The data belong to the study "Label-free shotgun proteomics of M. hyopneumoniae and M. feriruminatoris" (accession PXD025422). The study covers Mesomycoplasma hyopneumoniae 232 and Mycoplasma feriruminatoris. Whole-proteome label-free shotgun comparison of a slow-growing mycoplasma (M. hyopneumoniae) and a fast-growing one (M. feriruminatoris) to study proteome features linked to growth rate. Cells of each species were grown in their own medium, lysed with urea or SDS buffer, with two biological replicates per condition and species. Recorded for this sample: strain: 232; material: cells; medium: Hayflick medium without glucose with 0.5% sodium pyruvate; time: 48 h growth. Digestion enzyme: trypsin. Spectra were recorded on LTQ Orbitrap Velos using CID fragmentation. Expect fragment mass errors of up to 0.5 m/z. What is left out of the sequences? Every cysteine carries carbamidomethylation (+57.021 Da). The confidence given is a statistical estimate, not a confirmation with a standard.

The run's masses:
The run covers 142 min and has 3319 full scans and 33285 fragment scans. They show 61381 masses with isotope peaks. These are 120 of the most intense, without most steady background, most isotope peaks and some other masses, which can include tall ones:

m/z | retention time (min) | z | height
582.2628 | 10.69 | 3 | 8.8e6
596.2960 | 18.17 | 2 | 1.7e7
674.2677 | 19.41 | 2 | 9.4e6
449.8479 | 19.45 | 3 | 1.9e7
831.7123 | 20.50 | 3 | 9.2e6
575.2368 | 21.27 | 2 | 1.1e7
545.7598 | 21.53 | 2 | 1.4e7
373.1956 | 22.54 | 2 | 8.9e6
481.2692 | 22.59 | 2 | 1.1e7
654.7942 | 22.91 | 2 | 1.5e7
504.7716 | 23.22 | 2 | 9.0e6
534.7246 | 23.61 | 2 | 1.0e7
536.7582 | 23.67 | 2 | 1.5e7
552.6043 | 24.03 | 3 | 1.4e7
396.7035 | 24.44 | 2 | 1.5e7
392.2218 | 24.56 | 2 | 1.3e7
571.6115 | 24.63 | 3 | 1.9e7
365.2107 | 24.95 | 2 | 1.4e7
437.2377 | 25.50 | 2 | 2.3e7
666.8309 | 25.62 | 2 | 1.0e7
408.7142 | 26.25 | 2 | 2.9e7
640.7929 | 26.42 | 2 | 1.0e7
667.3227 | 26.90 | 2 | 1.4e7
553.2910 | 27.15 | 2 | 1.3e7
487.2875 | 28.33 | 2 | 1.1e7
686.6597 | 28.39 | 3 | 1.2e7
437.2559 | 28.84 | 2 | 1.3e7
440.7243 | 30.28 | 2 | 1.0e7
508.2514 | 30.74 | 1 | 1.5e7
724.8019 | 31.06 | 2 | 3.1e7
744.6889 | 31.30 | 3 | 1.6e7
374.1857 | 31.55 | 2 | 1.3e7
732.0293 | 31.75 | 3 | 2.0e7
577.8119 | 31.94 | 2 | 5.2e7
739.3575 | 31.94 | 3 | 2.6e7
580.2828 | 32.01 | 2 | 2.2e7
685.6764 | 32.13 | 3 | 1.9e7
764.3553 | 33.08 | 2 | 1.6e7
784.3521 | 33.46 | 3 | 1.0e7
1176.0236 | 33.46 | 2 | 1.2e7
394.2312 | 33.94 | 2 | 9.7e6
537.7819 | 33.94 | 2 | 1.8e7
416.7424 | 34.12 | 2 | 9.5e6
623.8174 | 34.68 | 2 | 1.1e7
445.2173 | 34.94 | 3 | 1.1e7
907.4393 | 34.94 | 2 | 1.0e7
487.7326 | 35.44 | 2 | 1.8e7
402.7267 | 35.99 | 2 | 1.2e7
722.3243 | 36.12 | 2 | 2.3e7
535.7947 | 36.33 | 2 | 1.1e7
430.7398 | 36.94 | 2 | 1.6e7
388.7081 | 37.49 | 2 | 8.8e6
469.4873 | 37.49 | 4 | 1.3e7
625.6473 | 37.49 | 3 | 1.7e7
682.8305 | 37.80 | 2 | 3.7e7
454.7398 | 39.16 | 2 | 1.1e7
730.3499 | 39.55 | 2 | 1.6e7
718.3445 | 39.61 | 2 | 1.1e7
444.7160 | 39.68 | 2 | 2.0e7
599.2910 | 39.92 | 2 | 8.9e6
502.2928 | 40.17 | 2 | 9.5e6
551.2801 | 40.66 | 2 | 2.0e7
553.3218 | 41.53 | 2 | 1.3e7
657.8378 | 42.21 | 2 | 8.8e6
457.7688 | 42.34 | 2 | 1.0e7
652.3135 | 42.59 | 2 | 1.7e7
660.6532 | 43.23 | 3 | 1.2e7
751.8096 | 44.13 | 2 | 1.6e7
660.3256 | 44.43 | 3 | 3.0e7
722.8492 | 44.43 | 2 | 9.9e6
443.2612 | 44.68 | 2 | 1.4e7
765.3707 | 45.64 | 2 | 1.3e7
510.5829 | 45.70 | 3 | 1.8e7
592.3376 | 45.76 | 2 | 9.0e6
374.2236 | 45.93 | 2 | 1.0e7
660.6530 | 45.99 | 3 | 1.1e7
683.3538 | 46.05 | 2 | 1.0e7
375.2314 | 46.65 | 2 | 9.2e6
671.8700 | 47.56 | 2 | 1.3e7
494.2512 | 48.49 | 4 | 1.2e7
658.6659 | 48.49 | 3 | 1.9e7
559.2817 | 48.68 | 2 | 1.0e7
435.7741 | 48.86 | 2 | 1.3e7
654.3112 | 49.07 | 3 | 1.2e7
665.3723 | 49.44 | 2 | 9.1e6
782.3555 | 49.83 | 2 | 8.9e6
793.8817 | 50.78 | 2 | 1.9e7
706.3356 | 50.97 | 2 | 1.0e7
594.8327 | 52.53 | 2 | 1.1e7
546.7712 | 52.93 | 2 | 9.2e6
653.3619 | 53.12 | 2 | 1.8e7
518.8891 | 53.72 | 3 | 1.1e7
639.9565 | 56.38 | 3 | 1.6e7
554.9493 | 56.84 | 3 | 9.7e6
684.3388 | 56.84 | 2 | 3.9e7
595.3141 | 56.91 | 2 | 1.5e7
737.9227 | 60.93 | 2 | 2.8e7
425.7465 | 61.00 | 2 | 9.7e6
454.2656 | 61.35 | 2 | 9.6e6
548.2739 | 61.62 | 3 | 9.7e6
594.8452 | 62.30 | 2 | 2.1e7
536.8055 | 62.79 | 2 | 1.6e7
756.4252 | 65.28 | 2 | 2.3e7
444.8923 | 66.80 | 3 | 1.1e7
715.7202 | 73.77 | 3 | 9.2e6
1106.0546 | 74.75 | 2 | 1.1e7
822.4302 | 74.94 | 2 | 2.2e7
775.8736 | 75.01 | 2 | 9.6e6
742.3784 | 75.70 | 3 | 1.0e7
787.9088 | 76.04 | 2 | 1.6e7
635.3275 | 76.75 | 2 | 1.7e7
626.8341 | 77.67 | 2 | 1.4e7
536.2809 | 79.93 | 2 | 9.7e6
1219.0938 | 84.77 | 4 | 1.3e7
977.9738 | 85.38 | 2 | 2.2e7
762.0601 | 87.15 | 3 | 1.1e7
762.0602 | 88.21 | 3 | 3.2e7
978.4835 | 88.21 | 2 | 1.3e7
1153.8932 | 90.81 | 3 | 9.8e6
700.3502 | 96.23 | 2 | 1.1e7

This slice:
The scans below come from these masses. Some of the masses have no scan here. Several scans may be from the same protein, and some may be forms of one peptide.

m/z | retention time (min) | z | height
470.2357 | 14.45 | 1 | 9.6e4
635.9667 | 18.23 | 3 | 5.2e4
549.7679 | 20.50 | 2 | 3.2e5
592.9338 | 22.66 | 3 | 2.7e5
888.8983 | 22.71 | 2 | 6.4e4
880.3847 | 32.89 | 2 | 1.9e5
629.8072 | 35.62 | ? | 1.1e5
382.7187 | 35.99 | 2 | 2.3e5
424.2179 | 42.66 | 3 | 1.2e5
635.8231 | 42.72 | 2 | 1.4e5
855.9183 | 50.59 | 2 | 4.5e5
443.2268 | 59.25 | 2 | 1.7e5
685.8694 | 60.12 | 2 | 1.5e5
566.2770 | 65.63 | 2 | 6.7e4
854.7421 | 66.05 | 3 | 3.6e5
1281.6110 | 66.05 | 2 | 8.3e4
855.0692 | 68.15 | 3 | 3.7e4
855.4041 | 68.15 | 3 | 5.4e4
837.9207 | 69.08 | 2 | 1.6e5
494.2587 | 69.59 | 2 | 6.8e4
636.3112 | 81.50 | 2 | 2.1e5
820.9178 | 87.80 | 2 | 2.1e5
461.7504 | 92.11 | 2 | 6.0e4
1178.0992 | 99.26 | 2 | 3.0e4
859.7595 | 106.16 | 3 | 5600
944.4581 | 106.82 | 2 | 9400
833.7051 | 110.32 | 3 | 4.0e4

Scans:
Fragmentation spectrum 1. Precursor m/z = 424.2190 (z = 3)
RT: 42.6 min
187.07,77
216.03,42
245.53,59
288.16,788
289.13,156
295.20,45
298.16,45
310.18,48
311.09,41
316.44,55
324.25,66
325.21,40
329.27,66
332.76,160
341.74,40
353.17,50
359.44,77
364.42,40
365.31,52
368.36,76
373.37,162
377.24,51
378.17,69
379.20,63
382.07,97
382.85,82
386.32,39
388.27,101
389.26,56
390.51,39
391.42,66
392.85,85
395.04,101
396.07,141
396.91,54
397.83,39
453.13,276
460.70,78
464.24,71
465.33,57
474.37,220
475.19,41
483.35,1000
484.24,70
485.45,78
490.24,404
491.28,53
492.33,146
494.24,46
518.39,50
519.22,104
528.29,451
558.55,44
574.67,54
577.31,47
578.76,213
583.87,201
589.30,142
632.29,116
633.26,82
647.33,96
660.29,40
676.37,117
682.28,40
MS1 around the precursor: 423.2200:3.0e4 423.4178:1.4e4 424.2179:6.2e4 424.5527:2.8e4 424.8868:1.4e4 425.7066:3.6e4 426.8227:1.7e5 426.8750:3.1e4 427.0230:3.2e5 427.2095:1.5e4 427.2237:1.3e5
Ion assignments:
y2 +IR: 288.16
y4 +SD: 490.24
y5 +V: 589.30
y6 +S: 676.37
y7++ +I: 395.04
y9++ +EH: 528.29
y10++ +T: 578.76
b2 +NT: 216.03
b6: 682.28
b9++ +VSD: 492.33
b6-H2O++: 332.76
b9-H2O++: 483.35
y4 isotope: 491.28
Plausible peptides:
- NTEHISVSDIR, secure

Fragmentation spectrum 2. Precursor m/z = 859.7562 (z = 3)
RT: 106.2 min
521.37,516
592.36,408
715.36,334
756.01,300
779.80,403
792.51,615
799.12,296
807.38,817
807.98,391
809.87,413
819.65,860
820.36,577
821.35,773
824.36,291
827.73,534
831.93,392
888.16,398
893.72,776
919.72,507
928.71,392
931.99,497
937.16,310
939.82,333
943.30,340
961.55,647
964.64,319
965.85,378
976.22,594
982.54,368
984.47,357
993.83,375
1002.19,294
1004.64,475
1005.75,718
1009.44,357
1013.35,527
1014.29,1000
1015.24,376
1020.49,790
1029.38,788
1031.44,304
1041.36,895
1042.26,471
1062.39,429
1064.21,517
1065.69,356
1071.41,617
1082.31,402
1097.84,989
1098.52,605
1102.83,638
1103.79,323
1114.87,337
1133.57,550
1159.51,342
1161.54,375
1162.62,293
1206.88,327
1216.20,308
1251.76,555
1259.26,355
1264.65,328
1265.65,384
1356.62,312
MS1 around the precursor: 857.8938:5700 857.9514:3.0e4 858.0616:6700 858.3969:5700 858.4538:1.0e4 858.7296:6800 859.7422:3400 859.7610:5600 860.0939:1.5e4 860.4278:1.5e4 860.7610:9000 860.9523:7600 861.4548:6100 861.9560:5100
Ion assignments:
y4: 521.37
y5 +A: 592.36
y7 +SL: 792.51
y9 +DG: 964.64
y10 +T: 1065.69
y16++: 821.35
y19++ +GAS: 928.71
y22++ +N(+0.98)GI: 1071.41
b14: 1251.76
b17++ +FNT: 807.38
b19++ +DG: 893.72
b20++ +S: 937.16
b21++ +L: 993.83
b22++ +A: 1029.38
b23++ +F: 1102.83
b24++ +L: 1159.51
Plausible peptides:
- FFAAN(+0.98)GIGASGSGIFNTDGSLAFLNK, favoured

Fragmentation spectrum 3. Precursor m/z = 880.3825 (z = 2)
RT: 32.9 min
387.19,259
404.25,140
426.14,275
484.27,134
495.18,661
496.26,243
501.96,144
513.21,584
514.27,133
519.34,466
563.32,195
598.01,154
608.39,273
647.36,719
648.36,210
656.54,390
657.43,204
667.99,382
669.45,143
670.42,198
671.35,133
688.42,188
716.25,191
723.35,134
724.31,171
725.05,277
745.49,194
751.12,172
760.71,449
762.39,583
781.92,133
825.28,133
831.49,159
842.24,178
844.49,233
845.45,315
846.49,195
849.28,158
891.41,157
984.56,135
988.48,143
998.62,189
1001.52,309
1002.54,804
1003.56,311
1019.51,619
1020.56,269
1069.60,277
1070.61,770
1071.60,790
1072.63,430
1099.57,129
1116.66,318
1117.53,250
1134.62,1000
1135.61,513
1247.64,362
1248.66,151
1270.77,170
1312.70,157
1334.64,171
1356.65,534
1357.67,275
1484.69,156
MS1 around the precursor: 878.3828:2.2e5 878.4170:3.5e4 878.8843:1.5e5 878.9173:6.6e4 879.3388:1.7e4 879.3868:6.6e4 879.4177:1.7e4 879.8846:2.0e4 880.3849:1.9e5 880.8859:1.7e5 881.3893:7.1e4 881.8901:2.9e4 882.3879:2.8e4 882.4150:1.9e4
Ion assignments:
y3 +QEK: 404.25
y4 +D: 519.34
y5 +K: 647.36
y6 +D: 762.39
y7 +E: 891.41
y8 +Q: 1019.51
y9 +D: 1134.62
y10 +L: 1247.64
y11 +S: 1334.64
y11++: 667.99
y12++ +N: 725.05
y13++ +A: 760.71
b4: 426.14
b5 +S: 513.21
b12: 1356.65
b13 +Q: 1484.69
y3-NH3: 387.19
b5-H2O: 495.18
b6-H2O: 608.39
b7-H2O: 723.35
b7-NH3: 724.31
b5 isotope: 514.27
y5 isotope: 648.36
y8 isotope: 1020.56
y9 isotope: 1135.61
y10 isotope: 1248.66
b12 isotope: 1357.67
Plausible peptides:
- (-17.03)-QEANSLDQEDKDQEK, secure

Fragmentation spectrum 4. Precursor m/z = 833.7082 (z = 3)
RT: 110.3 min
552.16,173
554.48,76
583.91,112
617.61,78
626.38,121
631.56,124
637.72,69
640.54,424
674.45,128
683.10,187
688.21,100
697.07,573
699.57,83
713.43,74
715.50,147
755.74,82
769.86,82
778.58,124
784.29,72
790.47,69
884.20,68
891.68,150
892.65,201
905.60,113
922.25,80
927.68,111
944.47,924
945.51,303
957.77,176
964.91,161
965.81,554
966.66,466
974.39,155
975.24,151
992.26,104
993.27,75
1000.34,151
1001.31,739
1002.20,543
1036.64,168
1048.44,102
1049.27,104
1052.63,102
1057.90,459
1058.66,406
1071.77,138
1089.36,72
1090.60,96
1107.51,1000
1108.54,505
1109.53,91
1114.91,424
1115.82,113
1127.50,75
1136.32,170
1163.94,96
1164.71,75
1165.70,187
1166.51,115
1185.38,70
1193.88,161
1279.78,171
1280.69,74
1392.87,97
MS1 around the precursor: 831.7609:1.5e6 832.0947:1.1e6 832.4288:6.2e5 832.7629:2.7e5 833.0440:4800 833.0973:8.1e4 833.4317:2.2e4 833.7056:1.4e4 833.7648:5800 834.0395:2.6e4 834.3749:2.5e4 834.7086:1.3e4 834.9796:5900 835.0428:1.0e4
Ion assignments:
y5: 715.50
y7 +DN: 944.47
y8 +Y: 1107.51
y8++: 554.48
y14++: 957.77
y16++ +LD: 1071.77
y17++ +E: 1136.32
y18++ +D: 1193.88
b7: 905.60
b8 +M: 1036.64
b9 +E: 1165.70
b10 +N: 1279.78
b10++: 640.54
b11 +L: 1392.87
b11++: 697.07
b12++ +Y: 778.58
b15++ +DNY: 974.39
b16++ +F: 1048.44
y8-NH3: 1090.60
b10-H2O++: 631.56
b14-H2O++: 884.20
b15-H2O++: 965.81
y7 isotope: 945.51
y8 isotope: 1108.54
b9 isotope: 1166.51
b10 isotope: 1280.69
Plausible peptides:
- IDELDRYMENLYDNYFEEK, secure

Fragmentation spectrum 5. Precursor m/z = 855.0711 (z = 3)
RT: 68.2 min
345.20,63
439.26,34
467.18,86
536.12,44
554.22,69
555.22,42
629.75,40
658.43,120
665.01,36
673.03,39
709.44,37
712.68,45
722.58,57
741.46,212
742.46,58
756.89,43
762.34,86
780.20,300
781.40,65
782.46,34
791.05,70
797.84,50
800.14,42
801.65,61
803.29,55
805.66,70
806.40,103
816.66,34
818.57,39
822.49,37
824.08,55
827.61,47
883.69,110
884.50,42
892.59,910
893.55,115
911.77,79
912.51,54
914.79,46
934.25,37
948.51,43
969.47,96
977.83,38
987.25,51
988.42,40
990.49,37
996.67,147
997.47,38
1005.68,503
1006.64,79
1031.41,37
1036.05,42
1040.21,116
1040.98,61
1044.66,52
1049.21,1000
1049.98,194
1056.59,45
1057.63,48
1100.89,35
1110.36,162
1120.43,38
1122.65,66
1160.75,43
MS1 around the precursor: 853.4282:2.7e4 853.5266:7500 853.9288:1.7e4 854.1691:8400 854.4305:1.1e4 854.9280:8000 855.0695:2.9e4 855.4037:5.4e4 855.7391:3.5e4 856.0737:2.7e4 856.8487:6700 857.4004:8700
Ion assignments:
y3 +TPK: 345.20
y7: 741.46
y9 +NN: 969.47
y10 +S: 1056.59
y12++ +N(+0.98)S: 629.75
y13++ +G: 658.43
y17++: 892.59
y19++ +PE: 1005.68
y20++ +S: 1049.21
y21++ +F: 1122.65
b4: 467.18
b5 +S: 554.22
b10: 1120.43
b15++: 797.84
b21++: 1110.36
y19-H2O++: 996.67
y20-H2O++: 1040.21
b7-H2O: 762.34
b7 or y15++: 780.20
y7 isotope: 742.46
Plausible peptides:
- GVYFSPEPQDQGN(+0.98)SSNNPSVITPK, favoured
- GVYFSPEPQ(+0.98)DQGNSSNNPSVITPK, outside chance
- GVYFSPEPQDQGNSSN(+0.98)NPSVITPK, outside chance
Positional isomers that this scan does not fully resolve.

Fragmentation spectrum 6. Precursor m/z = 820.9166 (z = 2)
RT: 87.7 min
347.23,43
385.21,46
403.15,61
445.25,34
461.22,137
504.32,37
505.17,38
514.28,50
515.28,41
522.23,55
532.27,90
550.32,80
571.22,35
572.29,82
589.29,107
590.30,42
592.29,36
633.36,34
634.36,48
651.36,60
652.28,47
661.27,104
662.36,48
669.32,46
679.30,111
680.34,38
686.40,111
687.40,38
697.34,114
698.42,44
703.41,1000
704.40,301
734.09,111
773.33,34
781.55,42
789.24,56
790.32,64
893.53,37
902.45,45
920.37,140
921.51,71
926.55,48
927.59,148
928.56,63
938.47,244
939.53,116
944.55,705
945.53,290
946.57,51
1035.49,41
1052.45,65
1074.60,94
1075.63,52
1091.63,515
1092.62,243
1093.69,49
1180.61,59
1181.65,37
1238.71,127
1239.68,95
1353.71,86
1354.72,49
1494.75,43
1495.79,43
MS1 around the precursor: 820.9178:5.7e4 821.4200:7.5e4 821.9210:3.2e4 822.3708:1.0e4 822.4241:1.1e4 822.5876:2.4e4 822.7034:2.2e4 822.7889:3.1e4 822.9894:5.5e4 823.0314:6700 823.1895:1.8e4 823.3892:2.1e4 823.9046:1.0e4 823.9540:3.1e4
Ion assignments:
y3 +SLK: 347.23
y4 +N: 461.22
y5 +Q: 589.29
y6 +N: 703.41
y8 +QI: 944.55
y9 +F: 1091.63
y10 +F: 1238.71
y11 +D: 1353.71
y12++ +L: 734.09
b4: 403.15
b5 +F: 550.32
b6 +F: 697.34
b8 +QI: 938.47
b9 +N: 1052.45
b10 +Q: 1180.61
b13 +NSL: 1494.75
y5-NH3: 572.29
y6-NH3: 686.40
y8-H2O: 926.55
y8-NH3: 927.59
y9-NH3: 1074.60
b4-H2O: 385.21
b5-H2O: 532.27
b6-H2O: 679.30
b8-H2O: 920.37
b9-NH3: 1035.49
a5: 522.23
a6: 669.32
y5 isotope: 590.30
y6-NH3 isotope: 687.40
b6 isotope: 698.42
y6 isotope: 704.40
y8-NH3 isotope: 928.56
b8 isotope: 939.53
y8 isotope: 945.53
y9-NH3 isotope: 1075.63
y9 isotope: 1092.62
b10 isotope: 1181.65
y10 isotope: 1239.68
y11 isotope: 1354.72
b13 isotope: 1495.79
Plausible peptides:
- SSLDFFQINQNSLK, secure

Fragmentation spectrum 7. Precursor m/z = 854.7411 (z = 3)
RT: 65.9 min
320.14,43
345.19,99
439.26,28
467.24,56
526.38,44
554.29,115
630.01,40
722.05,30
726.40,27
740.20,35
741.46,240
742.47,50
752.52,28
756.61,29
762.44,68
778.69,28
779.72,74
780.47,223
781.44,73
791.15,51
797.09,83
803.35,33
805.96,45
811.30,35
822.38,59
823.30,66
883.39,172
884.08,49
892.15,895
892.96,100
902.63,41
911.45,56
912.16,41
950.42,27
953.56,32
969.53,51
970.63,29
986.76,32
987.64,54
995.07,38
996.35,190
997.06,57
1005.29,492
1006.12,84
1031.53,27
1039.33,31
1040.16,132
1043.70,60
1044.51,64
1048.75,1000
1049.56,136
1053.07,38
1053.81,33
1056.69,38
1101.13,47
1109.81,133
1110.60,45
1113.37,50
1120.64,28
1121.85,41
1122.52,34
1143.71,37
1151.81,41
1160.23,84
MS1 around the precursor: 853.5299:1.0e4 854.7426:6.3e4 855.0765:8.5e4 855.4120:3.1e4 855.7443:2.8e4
Ion assignments:
y3 +TPK: 345.19
y7: 741.46
y9 +NN: 969.53
y10 +S: 1056.69
y11 +S: 1143.71
y14++ +QGN: 722.05
y17++ +PQD: 892.15
y19++ +PE: 1005.29
y20++ +S: 1048.75
b3 +GVY: 320.14
b4 +F: 467.24
b5 +S: 554.29
b7 +PE: 780.47
b10 +PQD: 1120.64
b17++: 911.45
b20++ +PSV: 1053.07
b21++ +I: 1109.81
b22++ +T: 1160.23
y17-NH3++ or y17-H2O++: 883.39
y7 isotope: 742.47
b7 isotope: 781.44
y9 isotope: 970.63
Plausible peptides:
- GVYFSPEPQDQGNSSNNPSVITPK, probable

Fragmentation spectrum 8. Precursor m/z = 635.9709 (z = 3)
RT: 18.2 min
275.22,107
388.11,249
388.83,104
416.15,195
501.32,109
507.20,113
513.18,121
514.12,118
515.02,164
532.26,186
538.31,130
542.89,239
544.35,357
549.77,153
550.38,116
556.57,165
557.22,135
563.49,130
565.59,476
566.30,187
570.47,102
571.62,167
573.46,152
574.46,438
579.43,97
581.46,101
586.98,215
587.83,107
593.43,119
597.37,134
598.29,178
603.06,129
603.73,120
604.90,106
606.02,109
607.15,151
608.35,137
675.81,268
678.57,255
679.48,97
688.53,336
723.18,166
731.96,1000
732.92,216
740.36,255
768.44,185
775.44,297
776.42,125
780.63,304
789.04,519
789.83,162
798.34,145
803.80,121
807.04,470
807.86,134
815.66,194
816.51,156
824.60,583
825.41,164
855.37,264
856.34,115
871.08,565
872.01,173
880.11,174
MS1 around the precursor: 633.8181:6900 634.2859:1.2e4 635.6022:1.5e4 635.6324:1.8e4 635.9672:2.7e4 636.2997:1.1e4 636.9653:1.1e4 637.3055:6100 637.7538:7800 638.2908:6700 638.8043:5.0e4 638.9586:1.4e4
Ion assignments:
y2 +KK: 275.22
y4 +QE: 532.26
y6 +KD: 775.44
y9++ +QED: 574.46
y11++ +LD: 688.53
y12++ +S: 731.96
y13++ +N: 789.04
y14++ +A: 824.60
b10++: 565.59
b7-H2O: 740.36
b14-H2O++: 807.04
b15-H2O++: 871.08
b15++ or y15-H2O++: 880.11
y6 isotope: 776.42
Plausible peptides:
- QEANSLDQEDKDQEKK selected as M+1, secure

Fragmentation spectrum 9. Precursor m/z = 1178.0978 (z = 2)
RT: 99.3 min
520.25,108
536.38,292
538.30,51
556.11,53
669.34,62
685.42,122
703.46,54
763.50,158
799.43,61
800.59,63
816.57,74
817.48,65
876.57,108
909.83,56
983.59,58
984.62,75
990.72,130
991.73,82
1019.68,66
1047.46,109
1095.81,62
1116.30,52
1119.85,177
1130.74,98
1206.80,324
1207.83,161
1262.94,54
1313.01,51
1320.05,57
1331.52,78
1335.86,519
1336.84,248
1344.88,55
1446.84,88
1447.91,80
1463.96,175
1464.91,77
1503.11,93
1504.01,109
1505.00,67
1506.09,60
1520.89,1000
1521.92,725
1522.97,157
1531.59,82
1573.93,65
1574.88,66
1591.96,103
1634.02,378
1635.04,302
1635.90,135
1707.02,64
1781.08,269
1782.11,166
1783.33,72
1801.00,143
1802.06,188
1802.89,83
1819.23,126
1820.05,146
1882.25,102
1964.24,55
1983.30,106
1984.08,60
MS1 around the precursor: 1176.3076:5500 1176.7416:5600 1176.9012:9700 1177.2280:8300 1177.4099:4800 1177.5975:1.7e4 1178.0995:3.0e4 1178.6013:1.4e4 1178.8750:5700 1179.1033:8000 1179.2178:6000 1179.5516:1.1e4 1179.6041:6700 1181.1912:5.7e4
Ion assignments:
y4: 536.38
y6 +NI: 763.50
y7 +L: 876.57
y8 +N: 990.72
y9 +E: 1119.85
y10 +S: 1206.80
y11 +E: 1335.86
y12 +Q: 1463.96
y13 +G: 1520.89
y14 +L: 1634.02
y15 +F: 1781.08
y16 +T: 1882.25
y17 +T: 1983.30
b9: 1019.68
b14: 1591.96
y12-NH3: 1446.84
b6-H2O: 703.46
b7-H2O: 816.57
b10-H2O: 1130.74
b14-H2O: 1573.93
b16-H2O: 1801.00
y8 isotope: 991.73
y10 isotope: 1207.83
y11 isotope: 1336.84
y12-NH3 isotope: 1447.91
y12 isotope: 1464.91
y13 isotope: 1521.92
y14 isotope: 1635.04
y15 isotope: 1782.11
Plausible peptides:
- ENQTTFLGQESENLNIYLLK selected as M+1, secure

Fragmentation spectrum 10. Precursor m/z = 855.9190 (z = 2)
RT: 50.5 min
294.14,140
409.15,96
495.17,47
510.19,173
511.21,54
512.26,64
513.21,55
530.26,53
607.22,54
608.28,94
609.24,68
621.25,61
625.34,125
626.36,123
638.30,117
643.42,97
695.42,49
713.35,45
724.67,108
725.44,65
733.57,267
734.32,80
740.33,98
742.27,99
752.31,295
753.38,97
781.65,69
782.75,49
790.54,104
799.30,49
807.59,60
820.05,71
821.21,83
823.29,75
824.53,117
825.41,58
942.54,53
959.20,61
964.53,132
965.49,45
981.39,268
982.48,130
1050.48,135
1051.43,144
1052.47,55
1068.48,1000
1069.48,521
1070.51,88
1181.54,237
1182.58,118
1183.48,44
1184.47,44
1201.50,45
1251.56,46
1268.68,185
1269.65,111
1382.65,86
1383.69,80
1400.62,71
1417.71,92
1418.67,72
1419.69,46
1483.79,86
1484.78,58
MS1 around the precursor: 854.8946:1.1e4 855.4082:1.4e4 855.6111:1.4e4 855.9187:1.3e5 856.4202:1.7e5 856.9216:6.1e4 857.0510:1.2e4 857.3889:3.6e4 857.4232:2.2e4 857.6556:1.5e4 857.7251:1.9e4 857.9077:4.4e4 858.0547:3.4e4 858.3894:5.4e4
Ion assignments:
y2 +FK: 294.14
y3 +D: 409.15
y4 +T: 510.19
y5 +Q: 638.30
y6 +N: 752.31
y8 +QT: 981.39
y9 +S: 1068.48
y10 +L: 1181.54
y11 +S: 1268.68
y12 +N: 1382.65
y13 +T: 1483.79
y13++: 742.27
y14++ +N: 799.30
b5: 530.26
b6 +L: 643.42
b11: 1201.50
b13 +TD: 1417.71
y5-NH3: 621.25
y6-H2O: 734.32
y9-H2O: 1050.48
y9-NH3: 1051.43
y11-NH3: 1251.56
y14-H2O++: 790.54
b5-H2O: 512.26
b6-H2O: 625.34
b7-NH3: 713.35
b9-NH3: 942.54
b11-NH3: 1184.47
b13-NH3: 1400.62
y4 isotope: 511.21
y6 isotope: 753.38
y8 isotope: 982.48
y9-NH3 isotope: 1052.47
y9 isotope: 1069.48
y10 isotope: 1182.58
y11 isotope: 1269.65
y12 isotope: 1383.69
b13 isotope: 1418.67
y13 isotope: 1484.78
Plausible peptides:
- INTNSLSQTNQTDFK, secure

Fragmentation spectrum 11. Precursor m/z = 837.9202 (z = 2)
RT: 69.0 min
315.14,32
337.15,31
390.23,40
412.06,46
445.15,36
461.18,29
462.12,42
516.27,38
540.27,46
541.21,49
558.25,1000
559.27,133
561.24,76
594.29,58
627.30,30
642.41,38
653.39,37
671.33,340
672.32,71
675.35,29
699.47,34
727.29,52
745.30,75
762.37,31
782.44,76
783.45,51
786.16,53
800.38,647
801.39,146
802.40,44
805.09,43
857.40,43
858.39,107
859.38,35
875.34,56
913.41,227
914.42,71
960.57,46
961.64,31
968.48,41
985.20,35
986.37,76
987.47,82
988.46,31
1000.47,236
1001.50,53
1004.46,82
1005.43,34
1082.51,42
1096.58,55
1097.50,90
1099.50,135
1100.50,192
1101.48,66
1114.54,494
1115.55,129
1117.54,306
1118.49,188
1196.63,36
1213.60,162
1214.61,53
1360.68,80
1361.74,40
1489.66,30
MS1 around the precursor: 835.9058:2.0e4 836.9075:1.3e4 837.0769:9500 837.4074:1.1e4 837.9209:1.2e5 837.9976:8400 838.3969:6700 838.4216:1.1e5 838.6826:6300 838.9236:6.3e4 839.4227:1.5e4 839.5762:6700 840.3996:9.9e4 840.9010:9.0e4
Ion assignments:
y3 +NEK: 390.23
y4 +A: 461.18
y5 +P: 558.25
y6 +L: 671.33
y7 +E: 800.38
y8 +I: 913.41
y9 +S: 1000.47
y10 +N: 1114.54
y11 +V: 1213.60
y12 +F: 1360.68
y13 +E: 1489.66
b3 +GQE: 315.14
b4 +F: 462.12
b5 +V: 561.24
b6 +N: 675.35
b7 +S: 762.37
b8 +I: 875.34
b9 +E: 1004.46
b10 +L: 1117.54
b11 +P: 1214.61
y5-H2O: 540.27
y5-NH3: 541.21
y6-H2O: 653.39
y7-H2O: 782.44
y10-H2O: 1096.58
y10-NH3: 1097.50
b4-NH3: 445.15
b8-H2O: 857.40
b8-NH3: 858.39
b9-H2O: 986.37
b9-NH3: 987.47
b10-H2O: 1099.50
b10-NH3: 1100.50
y5 isotope: 559.27
y6 isotope: 672.32
y7 isotope: 801.39
b8-NH3 isotope: 859.38
y8 isotope: 914.42
b9-NH3 isotope: 988.46
y9 isotope: 1001.50
b9 isotope: 1005.43
b10-NH3 isotope: 1101.48
y10 isotope: 1115.55
b10 isotope: 1118.49
y12 isotope: 1361.74
Plausible peptides:
- GQEFVNSIELPANEK, secure

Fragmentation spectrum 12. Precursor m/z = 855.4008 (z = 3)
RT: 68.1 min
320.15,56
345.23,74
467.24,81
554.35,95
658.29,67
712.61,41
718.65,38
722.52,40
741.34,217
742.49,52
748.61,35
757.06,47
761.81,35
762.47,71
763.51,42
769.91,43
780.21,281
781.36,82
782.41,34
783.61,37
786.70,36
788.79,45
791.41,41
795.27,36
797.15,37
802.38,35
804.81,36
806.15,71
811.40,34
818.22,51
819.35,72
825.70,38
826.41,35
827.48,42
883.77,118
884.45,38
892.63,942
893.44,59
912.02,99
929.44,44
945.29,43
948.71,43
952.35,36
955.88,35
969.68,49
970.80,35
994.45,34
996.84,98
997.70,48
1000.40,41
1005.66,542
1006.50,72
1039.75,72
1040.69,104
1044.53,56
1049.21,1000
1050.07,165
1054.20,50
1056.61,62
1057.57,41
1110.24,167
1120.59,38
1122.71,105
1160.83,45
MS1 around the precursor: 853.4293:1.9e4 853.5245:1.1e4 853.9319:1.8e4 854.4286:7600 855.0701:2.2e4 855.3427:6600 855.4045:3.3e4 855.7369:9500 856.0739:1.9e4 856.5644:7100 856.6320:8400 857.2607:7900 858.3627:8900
Ion assignments:
y3 +TPK: 345.23
y7: 741.34
y9 +NN: 969.68
y10 +S: 1056.61
y14++: 722.52
y15++ +D: 780.21
y17++ +PQ(+0.98): 892.63
y19++ +PE: 1005.66
y20++ +S: 1049.21
b3 +GVY: 320.15
b4 +F: 467.24
b5 +S: 554.35
y20-H2O++: 1040.69
y7 isotope: 742.49
y9 isotope: 970.80
y10 isotope: 1057.57
Plausible peptides:
- GVYFSPEPQ(+0.98)DQGN(+0.98)SSNNPSVITPK, outside chance
- GVYFSPEPQ(+0.98)DQGNSSN(+0.98)NPSVITPK, outside chance
- GVYFSPEPQ(+0.98)DQGNSSNN(+0.98)PSVITPK, outside chance
- GVYFSPEPQDQGN(+0.98)SSNNPSVITPK selected as M+1, outside chance

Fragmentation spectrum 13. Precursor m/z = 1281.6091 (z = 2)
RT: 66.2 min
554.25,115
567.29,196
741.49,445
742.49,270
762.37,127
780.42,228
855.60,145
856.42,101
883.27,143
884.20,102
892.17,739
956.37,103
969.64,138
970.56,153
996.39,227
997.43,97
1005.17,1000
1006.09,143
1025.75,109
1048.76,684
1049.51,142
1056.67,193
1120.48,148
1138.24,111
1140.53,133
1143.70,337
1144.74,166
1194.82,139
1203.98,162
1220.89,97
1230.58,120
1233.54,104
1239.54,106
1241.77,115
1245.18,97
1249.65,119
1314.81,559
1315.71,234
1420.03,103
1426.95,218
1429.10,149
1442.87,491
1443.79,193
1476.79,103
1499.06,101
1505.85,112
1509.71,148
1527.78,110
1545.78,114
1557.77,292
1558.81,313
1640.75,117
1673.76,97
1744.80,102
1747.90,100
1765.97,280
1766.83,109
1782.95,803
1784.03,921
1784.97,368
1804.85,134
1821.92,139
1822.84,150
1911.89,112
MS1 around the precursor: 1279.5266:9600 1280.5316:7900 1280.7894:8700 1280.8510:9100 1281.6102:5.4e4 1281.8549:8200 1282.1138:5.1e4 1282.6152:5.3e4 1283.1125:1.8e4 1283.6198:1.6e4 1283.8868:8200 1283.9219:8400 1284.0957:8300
Same neutral mass as scan 7, in a different charge state and at about the same time. Recurring here: that scan's b10, y7, y9, y10, y11, y17++, y19++ and y20++.
Ion assignments:
y7: 741.49
y8 +N: 855.60
y9 +N: 969.64
y10 +S: 1056.67
y11 +S: 1143.70
y13 +GN: 1314.81
y14 +Q: 1442.87
y15 +D: 1557.77
y17 +PQ: 1782.95
y17++: 892.17
y18 +E: 1911.89
y19++ +P: 1005.17
y20++ +S: 1048.76
b5: 554.25
b7 +PE: 780.42
b10 +PQD: 1120.48
b17: 1821.92
y17-NH3: 1765.97
y22-H2O++: 1194.82
b7-H2O: 762.37
b11-H2O: 1230.58
b17-NH3: 1804.85
y7 isotope: 742.49
y8 isotope: 856.42
y11 isotope: 1144.74
y13 isotope: 1315.71
y14 isotope: 1443.79
y15 isotope: 1558.81
y17-NH3 isotope: 1766.83
y17 isotope: 1784.03
b17 isotope: 1822.84
Plausible peptides:
- GVYFSPEPQDQGNSSNNPSVITPK, secure

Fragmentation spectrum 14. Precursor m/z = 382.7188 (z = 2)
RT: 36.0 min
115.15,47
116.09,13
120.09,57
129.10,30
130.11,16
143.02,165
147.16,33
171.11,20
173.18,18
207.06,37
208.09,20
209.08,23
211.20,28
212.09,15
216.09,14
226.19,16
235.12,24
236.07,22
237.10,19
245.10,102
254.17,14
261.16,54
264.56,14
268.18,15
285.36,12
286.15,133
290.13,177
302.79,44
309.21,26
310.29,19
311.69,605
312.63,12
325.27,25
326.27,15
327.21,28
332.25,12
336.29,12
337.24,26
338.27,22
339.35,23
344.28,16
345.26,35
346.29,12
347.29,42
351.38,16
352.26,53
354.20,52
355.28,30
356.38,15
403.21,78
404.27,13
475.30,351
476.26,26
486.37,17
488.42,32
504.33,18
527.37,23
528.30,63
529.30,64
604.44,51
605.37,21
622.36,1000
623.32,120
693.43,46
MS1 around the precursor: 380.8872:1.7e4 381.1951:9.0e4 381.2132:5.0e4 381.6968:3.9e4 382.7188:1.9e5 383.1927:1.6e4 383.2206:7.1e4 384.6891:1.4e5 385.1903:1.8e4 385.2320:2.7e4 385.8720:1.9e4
Ion assignments:
y1 +K: 147.16
y2 +N: 261.16
y4 +LT: 475.30
y5 +F: 622.36
y5++: 311.69
y6 +A: 693.43
b2 +AA: 143.02
b3 +F: 290.13
b4 +L: 403.21
y1-H2O: 129.10
y3-NH3: 345.26
y5-H2O: 604.44
a2: 115.15
F immonium: 120.09
b4 isotope: 404.27
y5 isotope: 623.32
Plausible peptides:
- AAFLTNK, secure

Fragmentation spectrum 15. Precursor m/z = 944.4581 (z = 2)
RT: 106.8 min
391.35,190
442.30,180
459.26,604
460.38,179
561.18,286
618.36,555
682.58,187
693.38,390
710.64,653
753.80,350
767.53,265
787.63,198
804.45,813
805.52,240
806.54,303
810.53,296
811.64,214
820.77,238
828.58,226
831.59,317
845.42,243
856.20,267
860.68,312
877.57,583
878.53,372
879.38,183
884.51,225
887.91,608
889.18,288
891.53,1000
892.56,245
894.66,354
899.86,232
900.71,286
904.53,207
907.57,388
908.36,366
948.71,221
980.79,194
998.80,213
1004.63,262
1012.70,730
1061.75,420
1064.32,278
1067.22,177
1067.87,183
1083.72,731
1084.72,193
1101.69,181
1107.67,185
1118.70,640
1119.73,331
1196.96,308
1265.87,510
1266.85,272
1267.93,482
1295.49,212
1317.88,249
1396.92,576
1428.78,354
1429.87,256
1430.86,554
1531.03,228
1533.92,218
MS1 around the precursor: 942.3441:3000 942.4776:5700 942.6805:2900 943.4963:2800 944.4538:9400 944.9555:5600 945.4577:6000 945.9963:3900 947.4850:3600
Ion assignments:
y3 +ESR: 391.35
y6 +GGI: 618.36
y7 +W: 804.45
y8 +S: 891.53
y9 +L: 1004.63
y10 +N: 1118.70
y11 +F: 1265.87
y12 +Y: 1428.78
b7: 884.51
y10-NH3: 1101.69
b4-H2O: 442.30
y7 isotope: 805.52
y8 isotope: 892.56
y10 isotope: 1119.73
y11 isotope: 1266.85
y12 isotope: 1429.87
Plausible peptides:
- NPFTYFNLSWGGIESR, secure

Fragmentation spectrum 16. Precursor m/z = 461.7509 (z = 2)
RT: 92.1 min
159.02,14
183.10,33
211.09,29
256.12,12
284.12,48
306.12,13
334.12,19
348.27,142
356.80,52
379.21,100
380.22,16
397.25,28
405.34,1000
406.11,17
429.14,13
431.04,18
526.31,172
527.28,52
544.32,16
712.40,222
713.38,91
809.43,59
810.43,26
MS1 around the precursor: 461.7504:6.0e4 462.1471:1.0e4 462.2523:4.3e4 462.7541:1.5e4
Ion assignments:
y4: 526.31
y5 +W: 712.40
y5++: 356.80
y6 +P: 809.43
y6++: 405.34
b2 +LP: 211.09
b3 +W: 397.25
b4 +F: 544.32
a2: 183.10
y3 or b3-H2O: 379.21
y4 isotope: 527.28
y5 isotope: 713.38
y6 isotope: 810.43
Plausible peptides:
- LPWFGFR, secure

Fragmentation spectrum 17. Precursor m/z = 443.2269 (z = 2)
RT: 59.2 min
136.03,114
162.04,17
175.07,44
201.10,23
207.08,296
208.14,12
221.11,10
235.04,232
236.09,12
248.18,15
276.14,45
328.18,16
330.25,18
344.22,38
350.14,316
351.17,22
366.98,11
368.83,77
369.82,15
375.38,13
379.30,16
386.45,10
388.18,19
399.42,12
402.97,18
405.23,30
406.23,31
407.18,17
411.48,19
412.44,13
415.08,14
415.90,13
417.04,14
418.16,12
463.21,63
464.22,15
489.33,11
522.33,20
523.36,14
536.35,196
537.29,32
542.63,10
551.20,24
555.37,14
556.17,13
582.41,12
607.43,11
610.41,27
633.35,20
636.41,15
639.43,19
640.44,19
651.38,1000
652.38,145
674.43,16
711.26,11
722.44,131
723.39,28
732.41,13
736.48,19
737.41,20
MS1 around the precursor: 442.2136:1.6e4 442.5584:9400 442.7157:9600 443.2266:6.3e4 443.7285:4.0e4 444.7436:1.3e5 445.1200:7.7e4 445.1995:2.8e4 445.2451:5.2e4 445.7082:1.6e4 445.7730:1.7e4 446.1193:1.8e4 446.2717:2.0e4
Ion assignments:
y1 +R: 175.07
y2 +T: 276.14
y4 +IF: 536.35
y5 +D: 651.38
y6 +A: 722.44
b2 +YA: 235.04
b3 +D: 350.14
b4 +I: 463.21
b5 +F: 610.41
y3-H2O: 405.23
y3-NH3: 406.23
a2: 207.08
b3 isotope: 351.17
b4 isotope: 464.22
y4 isotope: 537.29
y5 isotope: 652.38
y6 isotope: 723.39
Plausible peptides:
- YADIFTR, secure

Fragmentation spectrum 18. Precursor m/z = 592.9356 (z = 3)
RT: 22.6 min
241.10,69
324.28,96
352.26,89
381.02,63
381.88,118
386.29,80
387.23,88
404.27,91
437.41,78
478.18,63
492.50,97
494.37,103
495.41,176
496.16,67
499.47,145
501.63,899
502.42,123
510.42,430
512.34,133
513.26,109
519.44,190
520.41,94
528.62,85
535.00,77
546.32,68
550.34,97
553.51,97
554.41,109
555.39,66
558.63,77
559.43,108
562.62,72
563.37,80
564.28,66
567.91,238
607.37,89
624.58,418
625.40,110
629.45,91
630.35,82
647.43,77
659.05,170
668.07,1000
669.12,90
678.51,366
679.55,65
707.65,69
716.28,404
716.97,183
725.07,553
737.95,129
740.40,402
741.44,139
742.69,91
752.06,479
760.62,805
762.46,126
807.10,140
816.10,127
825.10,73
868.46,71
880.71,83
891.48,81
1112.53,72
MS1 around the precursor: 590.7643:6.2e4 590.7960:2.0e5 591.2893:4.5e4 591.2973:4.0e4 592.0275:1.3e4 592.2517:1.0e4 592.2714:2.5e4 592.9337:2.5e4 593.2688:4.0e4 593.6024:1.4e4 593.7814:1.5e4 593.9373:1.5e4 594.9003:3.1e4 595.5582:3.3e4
Compared with scan 3, this peptide measures about 17.03 Da heavier. Shared peaks include scan 3's y3, y4, y5, y6, y7, y11++, y12++ and y13++.
Ion assignments:
y3 +QEK: 404.27
y4 +D: 519.44
y5 +K: 647.43
y5++: 324.28
y6 +D: 762.46
y6++: 381.88
y7 +E: 891.48
y8++ +Q: 510.42
y9++ +D: 567.91
y10++ +L: 624.58
y11++ +S: 668.07
y12++ +N: 725.07
y13++ +A: 760.62
y14++ +E: 825.10
y3-H2O: 386.29
y3-NH3: 387.23
y7-H2O++: 437.41
b2-NH3: 241.10
b8-H2O: 868.46
b9-H2O++: 499.47
b10-H2O: 1112.53
b12-H2O++: 678.51
b14++ or y14-H2O++: 816.10
Plausible peptides:
- QEANSLDQEDKDQEK, secure

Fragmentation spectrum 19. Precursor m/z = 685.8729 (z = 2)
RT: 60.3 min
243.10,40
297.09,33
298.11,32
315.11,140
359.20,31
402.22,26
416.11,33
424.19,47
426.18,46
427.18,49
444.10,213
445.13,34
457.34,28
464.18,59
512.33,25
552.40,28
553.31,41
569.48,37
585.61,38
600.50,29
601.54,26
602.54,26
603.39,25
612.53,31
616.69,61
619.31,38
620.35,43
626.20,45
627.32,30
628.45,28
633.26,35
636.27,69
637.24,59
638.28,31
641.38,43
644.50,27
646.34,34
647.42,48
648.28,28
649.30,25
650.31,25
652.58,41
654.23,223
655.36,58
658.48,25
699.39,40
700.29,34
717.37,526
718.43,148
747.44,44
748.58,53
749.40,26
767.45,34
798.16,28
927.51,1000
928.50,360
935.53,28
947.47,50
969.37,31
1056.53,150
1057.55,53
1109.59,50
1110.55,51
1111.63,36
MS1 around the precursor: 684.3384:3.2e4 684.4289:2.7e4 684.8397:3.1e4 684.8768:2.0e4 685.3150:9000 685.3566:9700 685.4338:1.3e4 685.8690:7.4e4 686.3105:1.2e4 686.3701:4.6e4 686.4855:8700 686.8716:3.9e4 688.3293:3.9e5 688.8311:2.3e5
Ion assignments:
y3 +YNK: 424.19
y5 +PV: 620.35
y6 +P: 717.37
y6++: 359.20
y8 +PI: 927.51
y9 +E: 1056.53
b3 +NSL: 315.11
b4 +E: 444.10
b6 +PI: 654.23
b9 +PPV: 947.47
b10 +Y: 1110.55
y2-H2O: 243.10
y6-H2O: 699.39
b3-H2O: 297.09
b4-H2O: 426.18
b4-NH3: 427.18
b6-H2O: 636.27
b4 isotope: 445.13
b6 isotope: 655.36
y6 isotope: 718.43
y8 isotope: 928.50
y9 isotope: 1057.55
b10 isotope: 1111.63
Plausible peptides:
- NSLEPIPPVYNK, secure

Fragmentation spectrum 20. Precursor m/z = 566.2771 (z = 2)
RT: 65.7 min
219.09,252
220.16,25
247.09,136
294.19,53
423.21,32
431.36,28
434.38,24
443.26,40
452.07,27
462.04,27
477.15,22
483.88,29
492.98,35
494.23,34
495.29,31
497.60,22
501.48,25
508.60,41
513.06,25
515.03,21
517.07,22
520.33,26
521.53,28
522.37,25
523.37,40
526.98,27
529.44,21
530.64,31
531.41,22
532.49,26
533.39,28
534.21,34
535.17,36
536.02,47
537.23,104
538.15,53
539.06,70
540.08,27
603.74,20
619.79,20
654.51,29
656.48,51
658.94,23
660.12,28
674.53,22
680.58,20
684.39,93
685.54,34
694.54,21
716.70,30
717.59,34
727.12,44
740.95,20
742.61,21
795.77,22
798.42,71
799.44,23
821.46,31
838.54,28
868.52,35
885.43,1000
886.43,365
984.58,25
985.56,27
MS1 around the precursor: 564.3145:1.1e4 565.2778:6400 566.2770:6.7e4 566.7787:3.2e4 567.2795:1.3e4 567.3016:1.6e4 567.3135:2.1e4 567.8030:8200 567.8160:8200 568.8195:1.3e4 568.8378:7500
Ion assignments:
y2 +FK: 294.19
y3 +E: 423.21
y4 +N: 537.23
y5 +F: 684.39
y6 +N: 798.42
y7 +S: 885.43
y8 +V: 984.58
b2 +FV: 247.09
b8: 985.56
a2: 219.09
y5 isotope: 685.54
y6 isotope: 799.44
y7 isotope: 886.43
Plausible peptides:
- FVSNFNEFK, secure

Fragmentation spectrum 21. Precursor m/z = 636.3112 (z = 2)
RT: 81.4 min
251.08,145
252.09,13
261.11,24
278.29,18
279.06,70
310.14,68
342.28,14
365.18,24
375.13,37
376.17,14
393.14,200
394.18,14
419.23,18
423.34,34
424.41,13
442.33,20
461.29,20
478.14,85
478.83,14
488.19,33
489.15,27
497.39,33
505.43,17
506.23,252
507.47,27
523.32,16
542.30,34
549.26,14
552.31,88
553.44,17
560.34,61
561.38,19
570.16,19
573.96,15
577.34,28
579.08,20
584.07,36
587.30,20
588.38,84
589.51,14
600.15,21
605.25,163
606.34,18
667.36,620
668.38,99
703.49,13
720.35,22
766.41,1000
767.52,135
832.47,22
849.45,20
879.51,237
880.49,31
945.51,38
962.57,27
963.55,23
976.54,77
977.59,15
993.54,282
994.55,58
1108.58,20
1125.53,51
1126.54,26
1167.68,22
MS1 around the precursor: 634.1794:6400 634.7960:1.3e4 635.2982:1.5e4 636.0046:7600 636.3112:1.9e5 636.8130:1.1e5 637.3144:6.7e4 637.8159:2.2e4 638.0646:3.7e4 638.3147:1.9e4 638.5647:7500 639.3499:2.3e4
Ion assignments:
y2 +YK: 310.14
y3 +I: 423.34
y4 +E: 552.31
y5 +D: 667.36
y6 +V: 766.41
y7 +L: 879.51
y8 +N: 993.54
y8++: 497.39
b2 +DY: 279.06
b3 +N: 393.14
b4 +L: 506.23
b5 +V: 605.25
b6 +D: 720.35
b7 +E: 849.45
b8 +I: 962.57
b9 +Y: 1125.53
y8-NH3: 976.54
b2-H2O: 261.11
b3-H2O: 375.13
b4-H2O: 488.19
b5-H2O: 587.30
b5-NH3: 588.38
b7-NH3: 832.47
b8-NH3: 945.51
a2: 251.08
a3: 365.18
a4: 478.14
a5: 577.34
b3 isotope: 394.18
y3 isotope: 424.41
y4 isotope: 553.44
b5-NH3 isotope: 589.51
b5 isotope: 606.34
y5 isotope: 668.38
y6 isotope: 767.52
y7 isotope: 880.49
y8-NH3 isotope: 977.59
y8 isotope: 994.55
b9 isotope: 1126.54
Plausible peptides:
- DYNLVDEIYK, secure

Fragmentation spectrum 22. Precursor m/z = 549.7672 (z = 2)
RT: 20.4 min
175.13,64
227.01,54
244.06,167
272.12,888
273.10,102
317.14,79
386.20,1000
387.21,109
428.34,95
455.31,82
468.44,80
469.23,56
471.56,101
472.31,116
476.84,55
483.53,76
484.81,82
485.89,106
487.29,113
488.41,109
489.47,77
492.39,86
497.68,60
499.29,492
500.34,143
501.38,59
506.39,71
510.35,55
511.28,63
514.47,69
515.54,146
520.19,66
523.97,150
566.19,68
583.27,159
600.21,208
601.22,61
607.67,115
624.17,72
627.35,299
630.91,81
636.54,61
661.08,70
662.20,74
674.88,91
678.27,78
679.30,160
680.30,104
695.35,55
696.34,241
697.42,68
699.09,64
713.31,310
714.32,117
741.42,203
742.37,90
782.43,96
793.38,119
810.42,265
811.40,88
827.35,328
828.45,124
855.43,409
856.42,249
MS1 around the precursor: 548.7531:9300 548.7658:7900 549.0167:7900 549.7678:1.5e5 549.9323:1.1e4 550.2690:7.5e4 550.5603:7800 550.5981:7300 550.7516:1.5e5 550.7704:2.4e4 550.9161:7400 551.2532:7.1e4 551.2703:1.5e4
Ion assignments:
y1 +R: 175.13
y2 +P: 272.12
y3 +N: 386.20
y4 +I: 499.29
y5 +Q: 627.35
y6 +N: 741.42
y7 +N: 855.43
y7++: 428.34
y8++ +Q: 492.39
b2 +DQ: 244.06
b4 +NN: 472.31
b5 +Q: 600.21
b6 +I: 713.31
b7 +N: 827.35
b2-NH3: 227.01
b5-NH3: 583.27
b6-H2O: 695.35
b6-NH3: 696.34
b7-NH3: 810.42
y3 isotope: 387.21
y4 isotope: 500.34
b5 isotope: 601.22
b6-NH3 isotope: 697.42
b6 isotope: 714.32
y6 isotope: 742.37
b7-NH3 isotope: 811.40
b7 isotope: 828.45
y7 isotope: 856.42
Plausible peptides:
- DQNNQINPR, secure

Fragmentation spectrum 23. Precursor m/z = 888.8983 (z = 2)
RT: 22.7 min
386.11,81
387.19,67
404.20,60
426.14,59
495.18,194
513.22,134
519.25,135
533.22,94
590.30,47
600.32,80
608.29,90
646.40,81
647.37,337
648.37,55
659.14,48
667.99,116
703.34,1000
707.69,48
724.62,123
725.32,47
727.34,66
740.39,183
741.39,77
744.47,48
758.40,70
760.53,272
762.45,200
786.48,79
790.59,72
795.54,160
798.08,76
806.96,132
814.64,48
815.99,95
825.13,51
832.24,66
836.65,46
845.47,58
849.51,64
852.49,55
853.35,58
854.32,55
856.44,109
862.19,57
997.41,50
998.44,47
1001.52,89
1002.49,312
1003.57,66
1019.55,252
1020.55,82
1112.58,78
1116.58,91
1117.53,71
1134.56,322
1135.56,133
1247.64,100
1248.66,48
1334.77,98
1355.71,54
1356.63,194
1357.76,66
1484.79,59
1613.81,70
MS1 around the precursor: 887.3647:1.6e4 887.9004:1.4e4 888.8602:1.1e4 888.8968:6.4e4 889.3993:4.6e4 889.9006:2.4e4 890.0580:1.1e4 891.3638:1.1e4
Same neutral mass as scan 18, in a different charge state and at about the same time. The peaks in common include that scan's y3, y4, y5, y6, y11++, y13++ and y14++.
Ion assignments:
y3 +QEK: 404.20
y4 +D: 519.25
y5 +K: 647.37
y6 +D: 762.45
y8 +QE: 1019.55
y9 +D: 1134.56
y10 +L: 1247.64
y11 +S: 1334.77
y11++: 667.99
y13++ +AN: 760.53
y14++ +E: 825.13
b7: 758.40
y6-H2O: 744.47
y8-H2O: 1001.52
y8-NH3: 1002.49
y9-H2O: 1116.58
b4-NH3: 426.14
b5-NH3: 513.22
b7-H2O: 740.39
b9-H2O: 997.41
b10-H2O: 1112.58
b12-H2O: 1355.71
b12-NH3: 1356.63
b13-NH3: 1484.79
b14-NH3: 1613.81
b14++ or y14-H2O++: 815.99
y5 isotope: 648.37
y8-NH3 isotope: 1003.57
y8 isotope: 1020.55
y9 isotope: 1135.56
y10 isotope: 1248.66
b12-NH3 isotope: 1357.76
Plausible peptides:
- QEANSLDQEDKDQEK, secure

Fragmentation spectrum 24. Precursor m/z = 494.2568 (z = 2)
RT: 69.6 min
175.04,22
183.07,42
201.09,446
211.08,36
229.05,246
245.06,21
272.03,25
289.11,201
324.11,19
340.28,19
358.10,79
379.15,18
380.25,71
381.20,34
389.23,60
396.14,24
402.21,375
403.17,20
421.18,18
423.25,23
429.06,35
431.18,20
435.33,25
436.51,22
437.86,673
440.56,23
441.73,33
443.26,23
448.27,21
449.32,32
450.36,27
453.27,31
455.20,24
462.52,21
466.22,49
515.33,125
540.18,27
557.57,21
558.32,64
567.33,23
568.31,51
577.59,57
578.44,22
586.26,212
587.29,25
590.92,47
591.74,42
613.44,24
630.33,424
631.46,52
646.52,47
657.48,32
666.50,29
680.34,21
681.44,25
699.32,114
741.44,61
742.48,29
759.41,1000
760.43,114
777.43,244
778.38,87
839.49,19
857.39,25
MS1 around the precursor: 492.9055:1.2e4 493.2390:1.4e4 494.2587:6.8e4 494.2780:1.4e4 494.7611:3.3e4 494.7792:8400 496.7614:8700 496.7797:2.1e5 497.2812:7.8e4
Ion assignments:
y1 +R: 175.04
y2 +N: 289.11
y3 +I: 402.21
y4 +L: 515.33
y5 +D: 630.33
y6 +E: 759.41
b2 +DI: 229.05
b3 +E: 358.10
b5 +DL: 586.26
b6 +I: 699.32
y6-H2O: 741.44
b2-H2O: 211.08
b4-H2O: 455.20
b5-H2O: 568.31
a2: 201.09
y3 isotope: 403.17
b5 isotope: 587.29
y5 isotope: 631.46
y6-H2O isotope: 742.48
y6 isotope: 760.43
Plausible peptides:
- DIEDLINR, secure

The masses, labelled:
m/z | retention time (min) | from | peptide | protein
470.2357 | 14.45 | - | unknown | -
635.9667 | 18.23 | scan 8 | QEANSLDQEDKDQEKK selected as M+1 | mhp367
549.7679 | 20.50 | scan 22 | DQNNQINPR | mhp367
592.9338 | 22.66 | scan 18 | QEANSLDQEDKDQEK | mhp367
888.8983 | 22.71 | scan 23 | QEANSLDQEDKDQEK | mhp367
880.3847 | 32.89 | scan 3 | (-17.03)-QEANSLDQEDKDQEK | mhp367
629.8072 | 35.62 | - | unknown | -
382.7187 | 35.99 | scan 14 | AAFLTNK | mhp367
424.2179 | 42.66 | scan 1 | NTEHISVSDIR | mhp367
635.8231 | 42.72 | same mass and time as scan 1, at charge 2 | NTEHISVSDIR | mhp367
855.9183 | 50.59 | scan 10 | INTNSLSQTNQTDFK | mhp367
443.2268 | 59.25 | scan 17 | YADIFTR | mhp367
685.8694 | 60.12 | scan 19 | NSLEPIPPVYNK | mhp367
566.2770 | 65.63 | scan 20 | FVSNFNEFK | mhp367
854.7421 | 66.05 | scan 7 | GVYFSPEPQDQGNSSNNPSVITPK | mhp367
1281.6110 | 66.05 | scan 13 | GVYFSPEPQDQGNSSNNPSVITPK | mhp367
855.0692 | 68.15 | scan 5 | GVYFSPEPQDQGN(+0.98)SSNNPSVITPK (site uncertain) | mhp367
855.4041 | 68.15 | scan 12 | GVYFSPEPQ(+0.98)DQGN(+0.98)SSNNPSVITPK (only a guess) | mhp367, if the peptide is right
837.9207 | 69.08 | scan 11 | GQEFVNSIELPANEK | mhp367
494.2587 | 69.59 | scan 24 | DIEDLINR | mhp367
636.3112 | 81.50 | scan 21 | DYNLVDEIYK | mhp367
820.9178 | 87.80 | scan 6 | SSLDFFQINQNSLK | mhp367
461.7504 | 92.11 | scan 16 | LPWFGFR | mhp367
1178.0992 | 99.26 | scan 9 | ENQTTFLGQESENLNIYLLK selected as M+1 | mhp367
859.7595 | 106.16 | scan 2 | FFAAN(+0.98)GIGASGSGIFNTDGSLAFLNK (uncertain) | mhp367, if the peptide is right
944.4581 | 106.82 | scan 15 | NPFTYFNLSWGGIESR | mhp367
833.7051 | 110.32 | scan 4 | IDELDRYMENLYDNYFEEK | mhp367

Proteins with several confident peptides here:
- Scans 1, 3, 4, 5, 6, 7, 8, 9, 10, 11, 13, 14, 15, 16, 17, 18, 19, 20, 21, 22, 23 and 24: 18 peptides of DUF31 domain-containing protein (mhp367, Q600T7, Mesomycoplasma hyopneumoniae). These scans cover residues 40-55, 74-102, 112-123, 136-166, 170-185, 189-195, 204-210, 229-235, 253-261, 305-323, 346-353, 358-372, 376-384, 430-453 and 511-520 of its 524 residues. Scans 2 and 12 may belong here too.